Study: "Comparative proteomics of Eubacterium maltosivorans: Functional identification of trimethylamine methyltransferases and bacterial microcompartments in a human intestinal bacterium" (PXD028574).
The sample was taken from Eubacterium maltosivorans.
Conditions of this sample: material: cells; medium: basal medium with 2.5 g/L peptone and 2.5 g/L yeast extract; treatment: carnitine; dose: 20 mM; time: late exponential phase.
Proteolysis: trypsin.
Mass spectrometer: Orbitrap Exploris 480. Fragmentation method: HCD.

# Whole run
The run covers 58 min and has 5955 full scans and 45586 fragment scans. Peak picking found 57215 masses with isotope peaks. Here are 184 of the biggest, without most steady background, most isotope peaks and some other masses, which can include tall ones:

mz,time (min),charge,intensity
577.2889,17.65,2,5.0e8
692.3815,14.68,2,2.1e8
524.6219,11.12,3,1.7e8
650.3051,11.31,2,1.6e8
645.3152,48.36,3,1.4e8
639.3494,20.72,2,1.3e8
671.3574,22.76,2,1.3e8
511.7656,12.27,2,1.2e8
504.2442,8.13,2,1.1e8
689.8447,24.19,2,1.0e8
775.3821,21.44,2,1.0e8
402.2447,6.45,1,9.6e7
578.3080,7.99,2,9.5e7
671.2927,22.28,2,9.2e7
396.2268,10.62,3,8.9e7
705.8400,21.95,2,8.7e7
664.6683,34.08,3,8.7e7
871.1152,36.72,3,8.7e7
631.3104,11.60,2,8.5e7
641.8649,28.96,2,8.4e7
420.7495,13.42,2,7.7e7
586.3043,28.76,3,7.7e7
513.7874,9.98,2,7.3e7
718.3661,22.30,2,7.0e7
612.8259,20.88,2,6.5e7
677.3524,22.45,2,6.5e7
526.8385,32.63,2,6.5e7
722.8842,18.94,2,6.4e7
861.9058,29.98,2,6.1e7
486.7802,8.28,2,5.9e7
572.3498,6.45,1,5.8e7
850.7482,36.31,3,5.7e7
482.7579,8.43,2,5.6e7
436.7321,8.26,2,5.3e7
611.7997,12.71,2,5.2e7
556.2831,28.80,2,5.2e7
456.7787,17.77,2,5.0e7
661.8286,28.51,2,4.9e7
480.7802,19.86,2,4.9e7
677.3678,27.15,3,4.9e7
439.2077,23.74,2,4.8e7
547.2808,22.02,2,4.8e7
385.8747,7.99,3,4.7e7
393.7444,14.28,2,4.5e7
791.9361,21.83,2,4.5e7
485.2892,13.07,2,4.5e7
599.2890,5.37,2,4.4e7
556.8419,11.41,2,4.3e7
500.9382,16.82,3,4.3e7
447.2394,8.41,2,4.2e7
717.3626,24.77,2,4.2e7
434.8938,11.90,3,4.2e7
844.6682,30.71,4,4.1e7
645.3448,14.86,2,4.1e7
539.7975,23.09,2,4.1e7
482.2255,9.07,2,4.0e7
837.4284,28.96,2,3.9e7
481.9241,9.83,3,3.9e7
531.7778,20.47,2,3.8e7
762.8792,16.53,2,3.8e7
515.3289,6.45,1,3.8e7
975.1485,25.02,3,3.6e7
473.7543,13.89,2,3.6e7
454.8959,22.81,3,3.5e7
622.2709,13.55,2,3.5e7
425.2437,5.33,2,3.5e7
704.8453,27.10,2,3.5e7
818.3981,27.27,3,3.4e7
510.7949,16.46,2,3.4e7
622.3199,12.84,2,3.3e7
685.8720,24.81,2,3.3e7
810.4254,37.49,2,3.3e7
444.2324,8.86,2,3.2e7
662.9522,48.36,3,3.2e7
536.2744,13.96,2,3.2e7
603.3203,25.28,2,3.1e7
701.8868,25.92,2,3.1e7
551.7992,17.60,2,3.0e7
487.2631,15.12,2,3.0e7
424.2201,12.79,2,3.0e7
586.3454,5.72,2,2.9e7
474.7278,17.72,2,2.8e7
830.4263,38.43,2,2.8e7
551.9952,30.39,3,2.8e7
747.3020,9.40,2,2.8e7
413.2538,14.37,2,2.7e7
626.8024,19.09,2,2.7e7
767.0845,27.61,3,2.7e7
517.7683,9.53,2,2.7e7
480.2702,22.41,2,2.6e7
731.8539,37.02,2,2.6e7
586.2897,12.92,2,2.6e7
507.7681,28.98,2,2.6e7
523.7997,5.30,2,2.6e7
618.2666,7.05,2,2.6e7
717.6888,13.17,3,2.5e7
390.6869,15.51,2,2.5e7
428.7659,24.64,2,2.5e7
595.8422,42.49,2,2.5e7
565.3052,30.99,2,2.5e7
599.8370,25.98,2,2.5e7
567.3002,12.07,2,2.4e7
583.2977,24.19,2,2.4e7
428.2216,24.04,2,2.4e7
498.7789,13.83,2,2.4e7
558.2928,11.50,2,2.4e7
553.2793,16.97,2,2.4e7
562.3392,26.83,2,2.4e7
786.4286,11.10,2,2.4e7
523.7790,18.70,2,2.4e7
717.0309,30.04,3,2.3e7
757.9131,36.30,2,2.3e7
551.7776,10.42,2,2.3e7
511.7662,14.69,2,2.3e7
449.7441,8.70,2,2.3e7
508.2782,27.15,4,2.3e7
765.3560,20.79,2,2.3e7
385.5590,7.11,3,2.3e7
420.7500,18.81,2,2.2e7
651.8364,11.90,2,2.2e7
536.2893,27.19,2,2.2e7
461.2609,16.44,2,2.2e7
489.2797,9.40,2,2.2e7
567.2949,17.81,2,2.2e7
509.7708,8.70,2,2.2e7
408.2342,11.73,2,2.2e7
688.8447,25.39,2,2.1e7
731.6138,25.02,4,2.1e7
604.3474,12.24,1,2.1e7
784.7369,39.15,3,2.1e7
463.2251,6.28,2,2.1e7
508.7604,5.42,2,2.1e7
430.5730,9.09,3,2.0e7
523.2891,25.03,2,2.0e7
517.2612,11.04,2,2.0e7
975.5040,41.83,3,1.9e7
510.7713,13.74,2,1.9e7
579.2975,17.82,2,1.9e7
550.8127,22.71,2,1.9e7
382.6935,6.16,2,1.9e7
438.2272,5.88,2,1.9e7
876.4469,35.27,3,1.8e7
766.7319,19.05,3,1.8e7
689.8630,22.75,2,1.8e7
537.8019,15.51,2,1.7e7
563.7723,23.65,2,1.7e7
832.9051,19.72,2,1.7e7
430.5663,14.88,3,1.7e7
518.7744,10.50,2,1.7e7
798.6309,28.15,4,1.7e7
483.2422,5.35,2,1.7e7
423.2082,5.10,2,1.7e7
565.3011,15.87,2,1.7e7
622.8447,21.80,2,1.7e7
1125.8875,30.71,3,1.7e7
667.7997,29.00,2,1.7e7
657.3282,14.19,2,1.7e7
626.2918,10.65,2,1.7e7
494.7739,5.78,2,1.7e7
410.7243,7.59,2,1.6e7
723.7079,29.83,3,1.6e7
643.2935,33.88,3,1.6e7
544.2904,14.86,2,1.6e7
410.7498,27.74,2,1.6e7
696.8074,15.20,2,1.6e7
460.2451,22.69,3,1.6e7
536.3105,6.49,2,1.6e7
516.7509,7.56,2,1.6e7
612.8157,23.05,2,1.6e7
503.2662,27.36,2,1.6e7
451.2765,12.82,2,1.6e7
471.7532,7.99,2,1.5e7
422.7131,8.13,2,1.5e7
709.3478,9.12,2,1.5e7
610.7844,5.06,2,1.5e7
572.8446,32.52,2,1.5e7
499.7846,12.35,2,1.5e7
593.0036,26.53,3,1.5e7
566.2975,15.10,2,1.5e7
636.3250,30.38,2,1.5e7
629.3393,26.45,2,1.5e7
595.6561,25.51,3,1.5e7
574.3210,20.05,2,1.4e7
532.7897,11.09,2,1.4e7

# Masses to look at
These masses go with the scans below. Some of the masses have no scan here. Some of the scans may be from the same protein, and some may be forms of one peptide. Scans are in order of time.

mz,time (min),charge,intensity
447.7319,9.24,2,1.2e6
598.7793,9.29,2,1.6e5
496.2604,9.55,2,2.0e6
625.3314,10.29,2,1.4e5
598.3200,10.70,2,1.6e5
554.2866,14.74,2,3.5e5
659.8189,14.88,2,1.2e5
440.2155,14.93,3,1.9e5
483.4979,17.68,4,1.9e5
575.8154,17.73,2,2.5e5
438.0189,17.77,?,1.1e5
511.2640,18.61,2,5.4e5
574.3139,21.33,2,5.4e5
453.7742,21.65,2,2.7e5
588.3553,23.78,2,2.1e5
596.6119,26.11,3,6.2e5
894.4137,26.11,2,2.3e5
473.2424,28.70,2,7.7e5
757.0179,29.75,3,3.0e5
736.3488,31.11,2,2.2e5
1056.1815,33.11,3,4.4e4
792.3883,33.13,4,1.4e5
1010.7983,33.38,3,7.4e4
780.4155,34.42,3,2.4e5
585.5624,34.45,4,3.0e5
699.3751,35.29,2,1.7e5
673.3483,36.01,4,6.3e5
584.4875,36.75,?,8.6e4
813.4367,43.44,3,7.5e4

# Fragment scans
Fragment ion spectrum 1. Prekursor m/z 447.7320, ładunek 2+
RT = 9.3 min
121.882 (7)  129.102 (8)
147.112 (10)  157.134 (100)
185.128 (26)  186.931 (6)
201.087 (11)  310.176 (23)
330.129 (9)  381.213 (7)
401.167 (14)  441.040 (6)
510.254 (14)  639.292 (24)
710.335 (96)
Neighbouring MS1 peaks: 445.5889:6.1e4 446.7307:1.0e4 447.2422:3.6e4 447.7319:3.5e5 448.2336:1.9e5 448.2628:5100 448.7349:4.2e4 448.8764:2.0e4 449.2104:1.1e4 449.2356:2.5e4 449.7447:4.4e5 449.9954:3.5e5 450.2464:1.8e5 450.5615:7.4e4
Top candidate: ALAEEAYK (99%)
Peak annotations: 147.112 is y1, 310.176 is y2, 381.213 is y3, 510.254 is y4, 639.292 is y5, 710.335 is y6, 185.128 is b2, 129.102 is y1-H2O, 157.134 is a2, 201.087 is int(AE), 330.129 is int(AEE), 401.167 is int(AEEA)

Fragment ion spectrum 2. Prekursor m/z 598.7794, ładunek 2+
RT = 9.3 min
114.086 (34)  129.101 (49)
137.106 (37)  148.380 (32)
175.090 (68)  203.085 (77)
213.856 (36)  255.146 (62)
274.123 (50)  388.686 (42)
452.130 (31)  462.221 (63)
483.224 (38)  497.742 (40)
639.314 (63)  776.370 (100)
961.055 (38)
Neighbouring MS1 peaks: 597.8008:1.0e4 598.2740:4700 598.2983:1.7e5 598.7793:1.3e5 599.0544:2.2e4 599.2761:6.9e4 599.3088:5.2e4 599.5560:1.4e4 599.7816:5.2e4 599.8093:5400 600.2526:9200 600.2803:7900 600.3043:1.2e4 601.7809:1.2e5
Top candidate: MAAFHNGTGYK (90%)
Peak annotations: 639.314 is y6, 776.370 is y7, 388.686 is y7^2, 462.221 is y8^2, 497.742 is y9^2, 203.085 is b2, 274.123 is b3, 129.101 is y1-H2O, 175.090 is a2

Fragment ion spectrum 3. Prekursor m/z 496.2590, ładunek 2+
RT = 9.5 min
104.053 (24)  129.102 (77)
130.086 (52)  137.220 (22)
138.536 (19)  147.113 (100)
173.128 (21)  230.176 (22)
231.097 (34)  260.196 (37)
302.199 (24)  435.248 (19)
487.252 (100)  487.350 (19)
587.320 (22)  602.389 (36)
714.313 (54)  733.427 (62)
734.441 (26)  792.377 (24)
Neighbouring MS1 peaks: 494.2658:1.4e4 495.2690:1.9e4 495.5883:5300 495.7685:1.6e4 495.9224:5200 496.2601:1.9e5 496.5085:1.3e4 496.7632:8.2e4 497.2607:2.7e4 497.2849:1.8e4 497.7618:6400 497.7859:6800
Top candidate: unknown

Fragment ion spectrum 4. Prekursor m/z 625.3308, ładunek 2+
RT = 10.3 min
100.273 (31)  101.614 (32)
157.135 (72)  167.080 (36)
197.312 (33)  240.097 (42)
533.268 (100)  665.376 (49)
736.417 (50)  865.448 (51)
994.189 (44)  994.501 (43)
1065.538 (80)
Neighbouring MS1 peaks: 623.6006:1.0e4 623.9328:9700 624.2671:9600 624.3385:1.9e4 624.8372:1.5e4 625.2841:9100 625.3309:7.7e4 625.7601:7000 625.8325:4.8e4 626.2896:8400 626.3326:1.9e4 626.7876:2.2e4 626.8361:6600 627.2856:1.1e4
Compared with scan 1, this peptide measures about 355.20 Da heavier. Shifted by that mass: scan 1's y2 to 665.376 (y6 here), y3 to 736.417 (y7 here), y4 to 865.448 (y8 here), y5 to 994.501 (y9 here), y6 to 1065.538 (y10 here).
Top candidate: ALAEEAYKAGAR (90%)
Peak annotations: 665.376 is y6, 736.417 is y7, 865.448 is y8, 994.501 is y9, 1065.538 is y10, 533.268 is y10^2, 157.135 is a2

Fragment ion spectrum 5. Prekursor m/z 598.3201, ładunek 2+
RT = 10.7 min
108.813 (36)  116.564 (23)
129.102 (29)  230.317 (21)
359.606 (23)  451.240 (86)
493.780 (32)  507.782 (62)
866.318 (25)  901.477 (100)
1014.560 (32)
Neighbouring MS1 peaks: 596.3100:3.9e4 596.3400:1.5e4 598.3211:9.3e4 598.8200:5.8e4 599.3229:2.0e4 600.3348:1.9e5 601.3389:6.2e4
Top candidate: KLRSEGTELY (60%); none of these (40%)
Peak annotations: 901.477 is b8, 451.240 is b8^2, 1014.560 is b9, 507.782 is b9^2

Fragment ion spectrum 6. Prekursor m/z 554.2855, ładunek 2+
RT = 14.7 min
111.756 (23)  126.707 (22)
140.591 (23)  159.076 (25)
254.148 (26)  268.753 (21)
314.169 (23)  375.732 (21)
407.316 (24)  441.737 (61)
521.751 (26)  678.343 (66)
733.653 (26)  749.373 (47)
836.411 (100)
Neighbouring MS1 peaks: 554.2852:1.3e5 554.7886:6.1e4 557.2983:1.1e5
Top candidate: ASLSASLTDSR (90%)
Peak annotations: 678.343 is y6, 749.373 is y7, 836.411 is y8, 159.076 is b2, 254.148 is b3-H2O

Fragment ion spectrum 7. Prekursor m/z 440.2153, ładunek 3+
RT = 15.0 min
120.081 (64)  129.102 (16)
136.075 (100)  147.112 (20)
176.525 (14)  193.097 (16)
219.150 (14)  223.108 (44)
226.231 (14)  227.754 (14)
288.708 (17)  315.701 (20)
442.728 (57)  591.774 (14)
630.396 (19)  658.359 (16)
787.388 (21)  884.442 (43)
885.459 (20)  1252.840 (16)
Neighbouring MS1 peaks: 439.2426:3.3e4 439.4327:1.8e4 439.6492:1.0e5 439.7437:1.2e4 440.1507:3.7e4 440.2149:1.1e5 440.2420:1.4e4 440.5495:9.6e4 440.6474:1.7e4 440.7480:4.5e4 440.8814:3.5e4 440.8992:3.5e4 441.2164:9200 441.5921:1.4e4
Top candidate: VDGYPSKDFYK (90%)
Peak annotations: 147.112 is y1, 787.388 is y6, 884.442 is y7, 442.728 is y7^2, 129.102 is y1-H2O, 120.081 is F immonium, 136.075 is Y immonium

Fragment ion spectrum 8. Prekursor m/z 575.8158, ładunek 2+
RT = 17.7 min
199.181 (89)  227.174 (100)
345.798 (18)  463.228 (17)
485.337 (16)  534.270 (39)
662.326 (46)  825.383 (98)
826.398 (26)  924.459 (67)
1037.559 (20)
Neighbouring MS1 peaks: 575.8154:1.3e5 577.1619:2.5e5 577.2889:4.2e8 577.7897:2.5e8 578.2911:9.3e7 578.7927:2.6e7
Top candidate: LLVYQAAC[+71.0371]AK (70%); none of these (30%)
Peak annotations: 463.228 is y4, 534.270 is y5, 662.326 is y6, 825.383 is y7, 924.459 is y8, 227.174 is b2, 199.181 is a2

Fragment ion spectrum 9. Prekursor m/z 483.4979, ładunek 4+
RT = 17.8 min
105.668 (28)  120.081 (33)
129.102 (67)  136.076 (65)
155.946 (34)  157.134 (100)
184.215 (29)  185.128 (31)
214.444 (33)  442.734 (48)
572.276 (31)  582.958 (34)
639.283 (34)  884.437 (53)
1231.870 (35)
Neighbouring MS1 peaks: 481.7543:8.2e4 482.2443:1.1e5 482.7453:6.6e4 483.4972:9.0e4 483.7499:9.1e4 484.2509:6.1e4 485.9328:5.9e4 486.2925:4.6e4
Top candidate: ALYHKVDGYPSKDFYK (90%)
Peak annotations: 572.276 is y4, 884.437 is y7, 582.958 is y14^3, 185.128 is b2, 442.734 is b8^2, 129.102 is y1-H2O, 157.134 is a2, 120.081 is F immonium, 136.076 is Y immonium

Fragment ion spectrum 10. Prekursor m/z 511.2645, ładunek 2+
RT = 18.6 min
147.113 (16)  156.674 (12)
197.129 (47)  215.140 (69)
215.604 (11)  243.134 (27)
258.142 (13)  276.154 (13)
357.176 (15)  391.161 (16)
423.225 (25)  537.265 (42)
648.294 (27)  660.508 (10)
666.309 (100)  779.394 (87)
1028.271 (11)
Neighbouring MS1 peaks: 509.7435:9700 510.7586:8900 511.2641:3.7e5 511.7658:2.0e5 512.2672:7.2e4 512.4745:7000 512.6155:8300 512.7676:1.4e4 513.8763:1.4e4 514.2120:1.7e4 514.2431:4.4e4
Top candidate: EIIENFEK (99%)
Peak annotations: 147.113 is y1, 276.154 is y2, 423.225 is y3, 537.265 is y4, 666.309 is y5, 779.394 is y6, 243.134 is b2, 258.142 is y2-H2O, 648.294 is y5-H2O, 215.140 is a2, 357.176 is int(IEN), 391.161 is int(ENF)

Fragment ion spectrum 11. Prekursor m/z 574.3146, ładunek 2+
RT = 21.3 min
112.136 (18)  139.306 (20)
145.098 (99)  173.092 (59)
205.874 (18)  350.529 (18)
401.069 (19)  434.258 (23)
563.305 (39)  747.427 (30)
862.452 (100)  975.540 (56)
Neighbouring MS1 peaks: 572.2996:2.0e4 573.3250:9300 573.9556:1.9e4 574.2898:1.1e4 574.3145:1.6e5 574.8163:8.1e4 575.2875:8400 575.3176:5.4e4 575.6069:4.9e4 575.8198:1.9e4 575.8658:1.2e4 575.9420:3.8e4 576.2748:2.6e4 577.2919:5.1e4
Top candidate: TAIDAIELSSK (99%)
Peak annotations: 434.258 is y4, 563.305 is y5, 747.427 is y7, 862.452 is y8, 975.540 is y9, 173.092 is b2, 145.098 is a2

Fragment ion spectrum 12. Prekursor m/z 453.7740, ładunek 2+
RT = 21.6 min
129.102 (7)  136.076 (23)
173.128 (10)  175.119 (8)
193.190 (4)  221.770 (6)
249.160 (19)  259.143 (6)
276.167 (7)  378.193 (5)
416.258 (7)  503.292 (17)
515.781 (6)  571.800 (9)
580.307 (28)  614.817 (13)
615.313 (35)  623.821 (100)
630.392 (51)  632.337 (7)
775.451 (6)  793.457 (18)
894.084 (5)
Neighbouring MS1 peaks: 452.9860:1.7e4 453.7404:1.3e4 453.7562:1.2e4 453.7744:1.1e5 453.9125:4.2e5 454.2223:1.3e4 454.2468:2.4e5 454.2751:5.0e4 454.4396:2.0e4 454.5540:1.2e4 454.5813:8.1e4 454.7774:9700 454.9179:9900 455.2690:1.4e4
Top candidate: IYTIQIR (80%); none of these (20%)
Peak annotations: 175.119 is y1, 416.258 is y3, 630.392 is y5, 793.457 is y6, 775.451 is y6-H2O, 259.143 is b2-H2O, 249.160 is a2, 136.076 is Y immonium

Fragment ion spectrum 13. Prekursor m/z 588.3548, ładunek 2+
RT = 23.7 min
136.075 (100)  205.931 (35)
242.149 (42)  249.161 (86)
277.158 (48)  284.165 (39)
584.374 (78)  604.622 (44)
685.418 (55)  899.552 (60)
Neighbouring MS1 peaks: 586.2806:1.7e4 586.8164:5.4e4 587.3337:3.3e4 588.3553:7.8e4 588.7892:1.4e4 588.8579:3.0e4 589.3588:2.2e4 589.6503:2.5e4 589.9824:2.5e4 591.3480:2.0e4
Top candidate: IYTLTPVIQK (90%)
Peak annotations: 584.374 is y5, 685.418 is y6, 899.552 is y8, 277.158 is b2, 249.161 is a2, 242.149 is int(IQ), 136.075 is Y immonium

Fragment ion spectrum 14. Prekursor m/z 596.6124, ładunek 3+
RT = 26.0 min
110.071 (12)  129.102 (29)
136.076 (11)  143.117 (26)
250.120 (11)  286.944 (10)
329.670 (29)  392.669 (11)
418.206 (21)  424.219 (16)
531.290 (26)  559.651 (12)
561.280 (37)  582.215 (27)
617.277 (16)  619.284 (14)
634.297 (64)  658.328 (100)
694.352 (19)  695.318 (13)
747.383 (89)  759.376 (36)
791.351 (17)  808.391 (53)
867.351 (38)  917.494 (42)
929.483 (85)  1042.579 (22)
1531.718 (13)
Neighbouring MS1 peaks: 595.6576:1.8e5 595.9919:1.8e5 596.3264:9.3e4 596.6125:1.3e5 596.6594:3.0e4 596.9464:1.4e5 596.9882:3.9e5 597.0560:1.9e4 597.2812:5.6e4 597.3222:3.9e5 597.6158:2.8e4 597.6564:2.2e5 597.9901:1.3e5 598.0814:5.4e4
Top candidate: HEEADLDGLNYLENR (90%)
Peak annotations: 418.206 is y3, 531.290 is y4, 694.352 is y5, 808.391 is y6, 582.215 is b5, 867.351 is b8, 110.071 is H immonium, 136.076 is Y immonium
Another precursor seems to contribute: KPMYNILGITPHNYK/3 at m/z 596.99, with 424.219 is y3, 561.280 is y4, 658.328 is y5, 747.383 is b6, 759.376 is y6, 917.494 is b8, 929.483 is y8

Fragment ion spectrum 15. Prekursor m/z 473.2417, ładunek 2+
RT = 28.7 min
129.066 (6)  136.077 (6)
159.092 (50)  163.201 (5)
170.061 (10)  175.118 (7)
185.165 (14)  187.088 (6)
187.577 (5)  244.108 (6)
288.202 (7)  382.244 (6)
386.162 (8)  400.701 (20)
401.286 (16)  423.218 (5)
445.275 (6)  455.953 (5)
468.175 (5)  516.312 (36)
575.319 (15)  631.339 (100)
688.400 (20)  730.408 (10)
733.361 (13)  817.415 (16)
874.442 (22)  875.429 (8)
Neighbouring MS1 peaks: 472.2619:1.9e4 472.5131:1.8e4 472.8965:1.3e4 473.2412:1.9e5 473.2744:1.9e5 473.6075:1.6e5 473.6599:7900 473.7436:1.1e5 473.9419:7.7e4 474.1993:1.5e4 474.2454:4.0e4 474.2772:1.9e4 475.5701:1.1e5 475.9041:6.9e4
Top candidate: AGWDDILR (99%)
Peak annotations: 175.118 is y1, 288.202 is y2, 401.286 is y3, 516.312 is y4, 631.339 is y5, 817.415 is y6, 874.442 is y7, 129.066 is b2, 400.701 is y6-NH3^2, 244.108 is int(GW), 159.092 is W immonium
Another precursor seems to contribute: KAIDFLVDAAQVK/3 at m/z 473.27, with 445.275 is y4, 575.319 is b5, 688.400 is b6, 730.408 is y7

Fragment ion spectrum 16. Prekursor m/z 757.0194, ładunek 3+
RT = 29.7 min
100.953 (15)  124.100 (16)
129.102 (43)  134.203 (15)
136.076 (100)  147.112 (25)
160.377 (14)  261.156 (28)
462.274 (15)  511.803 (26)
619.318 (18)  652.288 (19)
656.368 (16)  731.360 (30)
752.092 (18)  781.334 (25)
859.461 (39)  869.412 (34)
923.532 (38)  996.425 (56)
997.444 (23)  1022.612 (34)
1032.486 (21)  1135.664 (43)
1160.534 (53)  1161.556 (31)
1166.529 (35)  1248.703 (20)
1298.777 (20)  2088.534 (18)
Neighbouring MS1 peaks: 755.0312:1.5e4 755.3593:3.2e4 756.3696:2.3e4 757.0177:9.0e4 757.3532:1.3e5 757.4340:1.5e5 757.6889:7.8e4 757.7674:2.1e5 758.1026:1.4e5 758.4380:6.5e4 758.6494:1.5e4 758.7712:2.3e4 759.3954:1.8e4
Top candidate: SIRFDYSYAGLSQEEFDNK (99%)
Peak annotations: 147.112 is y1, 261.156 is y2, 652.288 is y5, 781.334 is y6, 996.425 is y8, 1166.529 is y10, 619.318 is b5, 869.412 is b7, 1160.534 is b10, 129.102 is y1-H2O, 136.076 is Y immonium

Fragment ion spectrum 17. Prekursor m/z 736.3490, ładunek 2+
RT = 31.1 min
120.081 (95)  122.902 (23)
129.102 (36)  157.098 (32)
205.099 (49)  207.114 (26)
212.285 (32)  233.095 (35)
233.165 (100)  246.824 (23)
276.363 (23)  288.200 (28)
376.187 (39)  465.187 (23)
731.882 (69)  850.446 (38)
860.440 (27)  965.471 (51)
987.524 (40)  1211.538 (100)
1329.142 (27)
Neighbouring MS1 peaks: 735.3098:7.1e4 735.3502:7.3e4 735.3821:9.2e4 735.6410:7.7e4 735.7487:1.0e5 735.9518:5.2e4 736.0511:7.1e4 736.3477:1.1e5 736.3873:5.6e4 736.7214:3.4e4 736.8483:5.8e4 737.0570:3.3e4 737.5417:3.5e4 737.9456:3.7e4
Top candidate: FIDMDLYNGDLR (90%)
Peak annotations: 288.200 is y2, 850.446 is y7, 965.471 is y8, 1211.538 is y10, 376.187 is b3, 233.165 is a2, 120.081 is F immonium

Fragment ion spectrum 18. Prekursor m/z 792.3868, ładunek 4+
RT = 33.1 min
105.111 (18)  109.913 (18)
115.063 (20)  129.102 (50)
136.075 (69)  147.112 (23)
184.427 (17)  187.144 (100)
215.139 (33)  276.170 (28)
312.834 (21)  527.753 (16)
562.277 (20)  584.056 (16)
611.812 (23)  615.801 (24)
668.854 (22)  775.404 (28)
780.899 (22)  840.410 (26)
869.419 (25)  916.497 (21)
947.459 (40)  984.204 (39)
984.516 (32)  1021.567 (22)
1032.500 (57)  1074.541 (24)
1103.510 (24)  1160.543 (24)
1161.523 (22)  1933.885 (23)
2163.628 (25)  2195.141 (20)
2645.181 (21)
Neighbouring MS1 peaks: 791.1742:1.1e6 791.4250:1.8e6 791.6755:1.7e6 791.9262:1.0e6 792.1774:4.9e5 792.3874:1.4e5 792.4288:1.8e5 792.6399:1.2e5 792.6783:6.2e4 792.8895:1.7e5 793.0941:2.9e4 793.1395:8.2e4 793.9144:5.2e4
Against scan 16, this peptide measures about 897.48 Da heavier. Shared peaks include scan 16's b7, b10 and y1.
Top candidate: SIRFDYSYAGLSQEEFDNKAAQISLADK (90%)
Peak annotations: 147.112 is y1, 916.497 is y9, 775.404 is y14^2, 947.459 is y17^2, 1032.500 is y19^2, 869.419 is b7, 1103.510 is b9, 1160.543 is b10, 1161.523 is b20^2, 129.102 is y1-H2O, 136.075 is Y immonium

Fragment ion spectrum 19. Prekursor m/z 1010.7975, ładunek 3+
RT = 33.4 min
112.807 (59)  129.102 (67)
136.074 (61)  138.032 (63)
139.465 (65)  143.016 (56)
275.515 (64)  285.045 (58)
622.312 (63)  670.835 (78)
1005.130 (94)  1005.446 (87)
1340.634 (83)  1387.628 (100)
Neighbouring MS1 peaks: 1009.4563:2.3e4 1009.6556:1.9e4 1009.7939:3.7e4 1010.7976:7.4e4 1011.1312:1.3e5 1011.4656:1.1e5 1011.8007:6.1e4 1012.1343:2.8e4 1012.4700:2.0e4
Top candidate: EKTGAGSDFLGWYDYPVAYDKEEYAR (60%); none of these (40%)
Peak annotations: 622.312 is y10^2, 1340.634 is y11, 670.835 is y11^2, 1005.130 is prec-NH3^3, 136.074 is Y immonium

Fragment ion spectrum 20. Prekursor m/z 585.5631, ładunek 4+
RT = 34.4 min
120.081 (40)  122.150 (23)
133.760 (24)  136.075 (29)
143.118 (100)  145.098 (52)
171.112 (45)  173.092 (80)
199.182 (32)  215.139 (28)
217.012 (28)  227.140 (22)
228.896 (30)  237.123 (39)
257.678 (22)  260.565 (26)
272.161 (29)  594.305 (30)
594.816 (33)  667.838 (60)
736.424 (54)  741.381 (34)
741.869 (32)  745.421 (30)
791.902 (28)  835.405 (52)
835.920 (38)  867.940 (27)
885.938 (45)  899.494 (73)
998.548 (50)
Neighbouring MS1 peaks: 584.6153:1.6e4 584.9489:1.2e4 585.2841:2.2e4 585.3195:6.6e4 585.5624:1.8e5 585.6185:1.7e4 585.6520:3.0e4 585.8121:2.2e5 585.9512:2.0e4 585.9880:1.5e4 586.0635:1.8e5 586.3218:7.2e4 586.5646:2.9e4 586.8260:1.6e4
Top candidate: AVITALTSTFFNEETDRKAPK (90%)
Peak annotations: 594.305 is y10^2, 667.838 is y11^2, 741.381 is y12^2, 791.902 is y13^2, 835.405 is y14^2, 885.938 is y15^2, 171.112 is b2, 227.140 is y2-NH3, 143.118 is a2, 120.081 is F immonium

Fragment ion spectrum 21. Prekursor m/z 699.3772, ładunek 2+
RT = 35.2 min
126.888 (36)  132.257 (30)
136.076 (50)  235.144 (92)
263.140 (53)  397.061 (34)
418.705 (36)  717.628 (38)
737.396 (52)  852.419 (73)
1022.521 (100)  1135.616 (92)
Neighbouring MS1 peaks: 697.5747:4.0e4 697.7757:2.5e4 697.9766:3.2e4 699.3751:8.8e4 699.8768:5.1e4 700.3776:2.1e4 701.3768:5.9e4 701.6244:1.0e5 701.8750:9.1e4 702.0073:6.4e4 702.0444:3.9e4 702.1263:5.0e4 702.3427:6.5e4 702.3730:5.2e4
Top candidate: YVIGIDFGTLSGR (90%)
Peak annotations: 737.396 is y7, 852.419 is y8, 1022.521 is y10, 1135.616 is y11, 263.140 is b2, 235.144 is a2, 136.076 is Y immonium

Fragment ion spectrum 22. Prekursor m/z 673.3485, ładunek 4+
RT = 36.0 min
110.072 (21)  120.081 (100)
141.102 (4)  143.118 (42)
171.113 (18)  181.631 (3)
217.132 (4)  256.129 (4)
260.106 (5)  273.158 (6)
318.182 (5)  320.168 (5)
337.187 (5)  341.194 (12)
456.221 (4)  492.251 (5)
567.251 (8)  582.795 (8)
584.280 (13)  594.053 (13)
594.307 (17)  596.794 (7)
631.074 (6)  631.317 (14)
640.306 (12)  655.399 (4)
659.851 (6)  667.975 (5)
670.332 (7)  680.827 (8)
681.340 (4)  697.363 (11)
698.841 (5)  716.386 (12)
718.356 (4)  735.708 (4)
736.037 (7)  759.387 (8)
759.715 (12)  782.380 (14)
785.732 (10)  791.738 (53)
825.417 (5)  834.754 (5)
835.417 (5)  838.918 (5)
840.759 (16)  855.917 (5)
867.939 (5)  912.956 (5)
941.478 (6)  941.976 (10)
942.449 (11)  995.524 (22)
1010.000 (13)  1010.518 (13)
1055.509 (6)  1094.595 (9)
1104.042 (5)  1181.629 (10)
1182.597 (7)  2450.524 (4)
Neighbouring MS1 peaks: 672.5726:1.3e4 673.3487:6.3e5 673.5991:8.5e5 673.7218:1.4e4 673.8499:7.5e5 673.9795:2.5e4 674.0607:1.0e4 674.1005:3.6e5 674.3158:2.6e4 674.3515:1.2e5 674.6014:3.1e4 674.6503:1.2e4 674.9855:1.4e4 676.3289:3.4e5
Top candidate: GLFPASVHFSTDLHSVGQIIQDGHK (99%)
Peak annotations: 341.194 is y3, 456.221 is y4, 584.280 is y5, 697.363 is y6, 995.524 is y9, 1094.595 is y10, 1181.629 is y11, 659.851 is y12^2, 716.386 is y13^2, 867.939 is y16^2, 941.478 is y17^2, 1010.000 is y18^2, 735.708 is y20^3, 759.387 is y21^3, 791.738 is y22^3, 594.053 is y22^4, 840.759 is y23^3, 171.113 is b2, 318.182 is b3, 567.251 is y5-NH3, 143.118 is a2, 256.129 is int(PAS), 110.072 is H immonium, 120.081 is F immonium, 594.307 is y22^4+i, 736.037 is y20^3+i, 759.715 is y21^3+i, 941.976 is y17^2+i

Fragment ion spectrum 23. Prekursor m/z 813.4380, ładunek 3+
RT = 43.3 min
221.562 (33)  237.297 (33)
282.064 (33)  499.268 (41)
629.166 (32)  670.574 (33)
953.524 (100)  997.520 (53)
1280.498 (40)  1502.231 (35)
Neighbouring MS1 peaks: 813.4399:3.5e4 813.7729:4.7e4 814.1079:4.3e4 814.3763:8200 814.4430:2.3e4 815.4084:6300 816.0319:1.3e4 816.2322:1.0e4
Top candidate: NNTKIPLTDILMMPDAAILEPK (60%); none of these (40%)
Peak annotations: 953.524 is y9, 997.520 is b9, 499.268 is b9^2

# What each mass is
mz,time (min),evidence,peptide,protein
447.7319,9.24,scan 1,ALAEEAYK,Aminopeptidase (A0A4P9CCT0)
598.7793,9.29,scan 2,MAAFHNGTGYK,cas6
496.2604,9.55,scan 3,unassigned,-
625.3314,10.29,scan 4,ALAEEAYKAGAR,Aminopeptidase (A0A4P9CCT0)
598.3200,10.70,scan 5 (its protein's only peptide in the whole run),KLRSEGTELY (uncertain),"GIY-YIG nuclease family protein (A0A4P9C986), if the peptide is right (rests on one peptide)"
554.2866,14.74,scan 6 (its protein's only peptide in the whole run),ASLSASLTDSR,DUF2344 domain-containing protein (A0A4P9C4W8) (rests on one peptide)
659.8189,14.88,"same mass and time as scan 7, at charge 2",VDGYPSKDFYK,araB
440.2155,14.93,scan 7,VDGYPSKDFYK,araB
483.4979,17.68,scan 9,ALYHKVDGYPSKDFYK,araB
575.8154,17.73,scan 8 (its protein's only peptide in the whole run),LLVYQAAC[+71.0371]AK (uncertain),"Electron transfer flavoprotein alpha/beta-subunit N-terminal domain-containing protein (A0A4P9C9C7), if the peptide is right (rests on one peptide)"
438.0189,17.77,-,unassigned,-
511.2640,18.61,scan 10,EIIENFEK,araB
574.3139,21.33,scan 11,TAIDAIELSSK,Serine protease (A0A4P9CAU1)
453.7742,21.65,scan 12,IYTIQIR (uncertain),"cas6, if the peptide is right"
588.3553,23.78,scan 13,IYTLTPVIQK,cas6
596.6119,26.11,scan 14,HEEADLDGLNYLENR,pgi
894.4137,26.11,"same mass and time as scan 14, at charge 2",HEEADLDGLNYLENR,pgi
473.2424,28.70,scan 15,AGWDDILR,Serine protease (A0A4P9CAU1)
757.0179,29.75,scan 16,SIRFDYSYAGLSQEEFDNK,pgi
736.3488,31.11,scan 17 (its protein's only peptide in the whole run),FIDMDLYNGDLR,Glycoside hydrolase family 25 (A0A4P9C5W8) (rests on one peptide)
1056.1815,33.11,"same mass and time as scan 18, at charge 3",SIRFDYSYAGLSQEEFDNKAAQISLADK,pgi
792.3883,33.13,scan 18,SIRFDYSYAGLSQEEFDNKAAQISLADK,pgi
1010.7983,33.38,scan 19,EKTGAGSDFLGWYDYPVAYDKEEYAR (uncertain),"pgi, if the peptide is right"
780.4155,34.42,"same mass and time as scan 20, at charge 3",AVITALTSTFFNEETDRKAPK,pgi
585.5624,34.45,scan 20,AVITALTSTFFNEETDRKAPK,pgi
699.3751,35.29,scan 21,YVIGIDFGTLSGR,araB
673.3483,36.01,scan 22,GLFPASVHFSTDLHSVGQIIQDGHK,pgi
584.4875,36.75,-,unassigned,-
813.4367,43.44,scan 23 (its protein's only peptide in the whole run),NNTKIPLTDILMMPDAAILEPK (uncertain),"Butanol dehydrogenase (A0A4P9CB95), if the peptide is right (rests on one peptide)"

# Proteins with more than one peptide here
- Scans 1 and 4: 2 peptides of Aminopeptidase (CPZ25_020155, A0A4P9CCT0). These scans cover residues 40-51 of its 409 residues.
- Scans 2 and 13: 2 peptides of CRISPR-associated endoribonuclease Cas6 (cas6, A0A4P9CD68). These scans cover residues 39-49 and 116-125 of its 230 residues. Scan 12 may belong here too.
- Scans 7, 9, 10 and 21: 4 peptides of Ribulokinase (araB, A0A4P9C5G8). These scans cover residues 4-16, 206-221 and 426-433 of its 556 residues.
- Scans 11 and 15: 2 peptides of Serine protease (CPZ25_006920, A0A4P9CAU1). These scans cover residues 2-9 and 187-197 of its 296 residues.
- Scans 14, 16, 18, 20 and 22: 5 peptides of Glucose-6-phosphate isomerase (pgi, A0A4V1GLI7). These scans cover residues 2-29, 87-107, 293-317 and 337-351 of its 446 residues. Scan 19 may belong here too.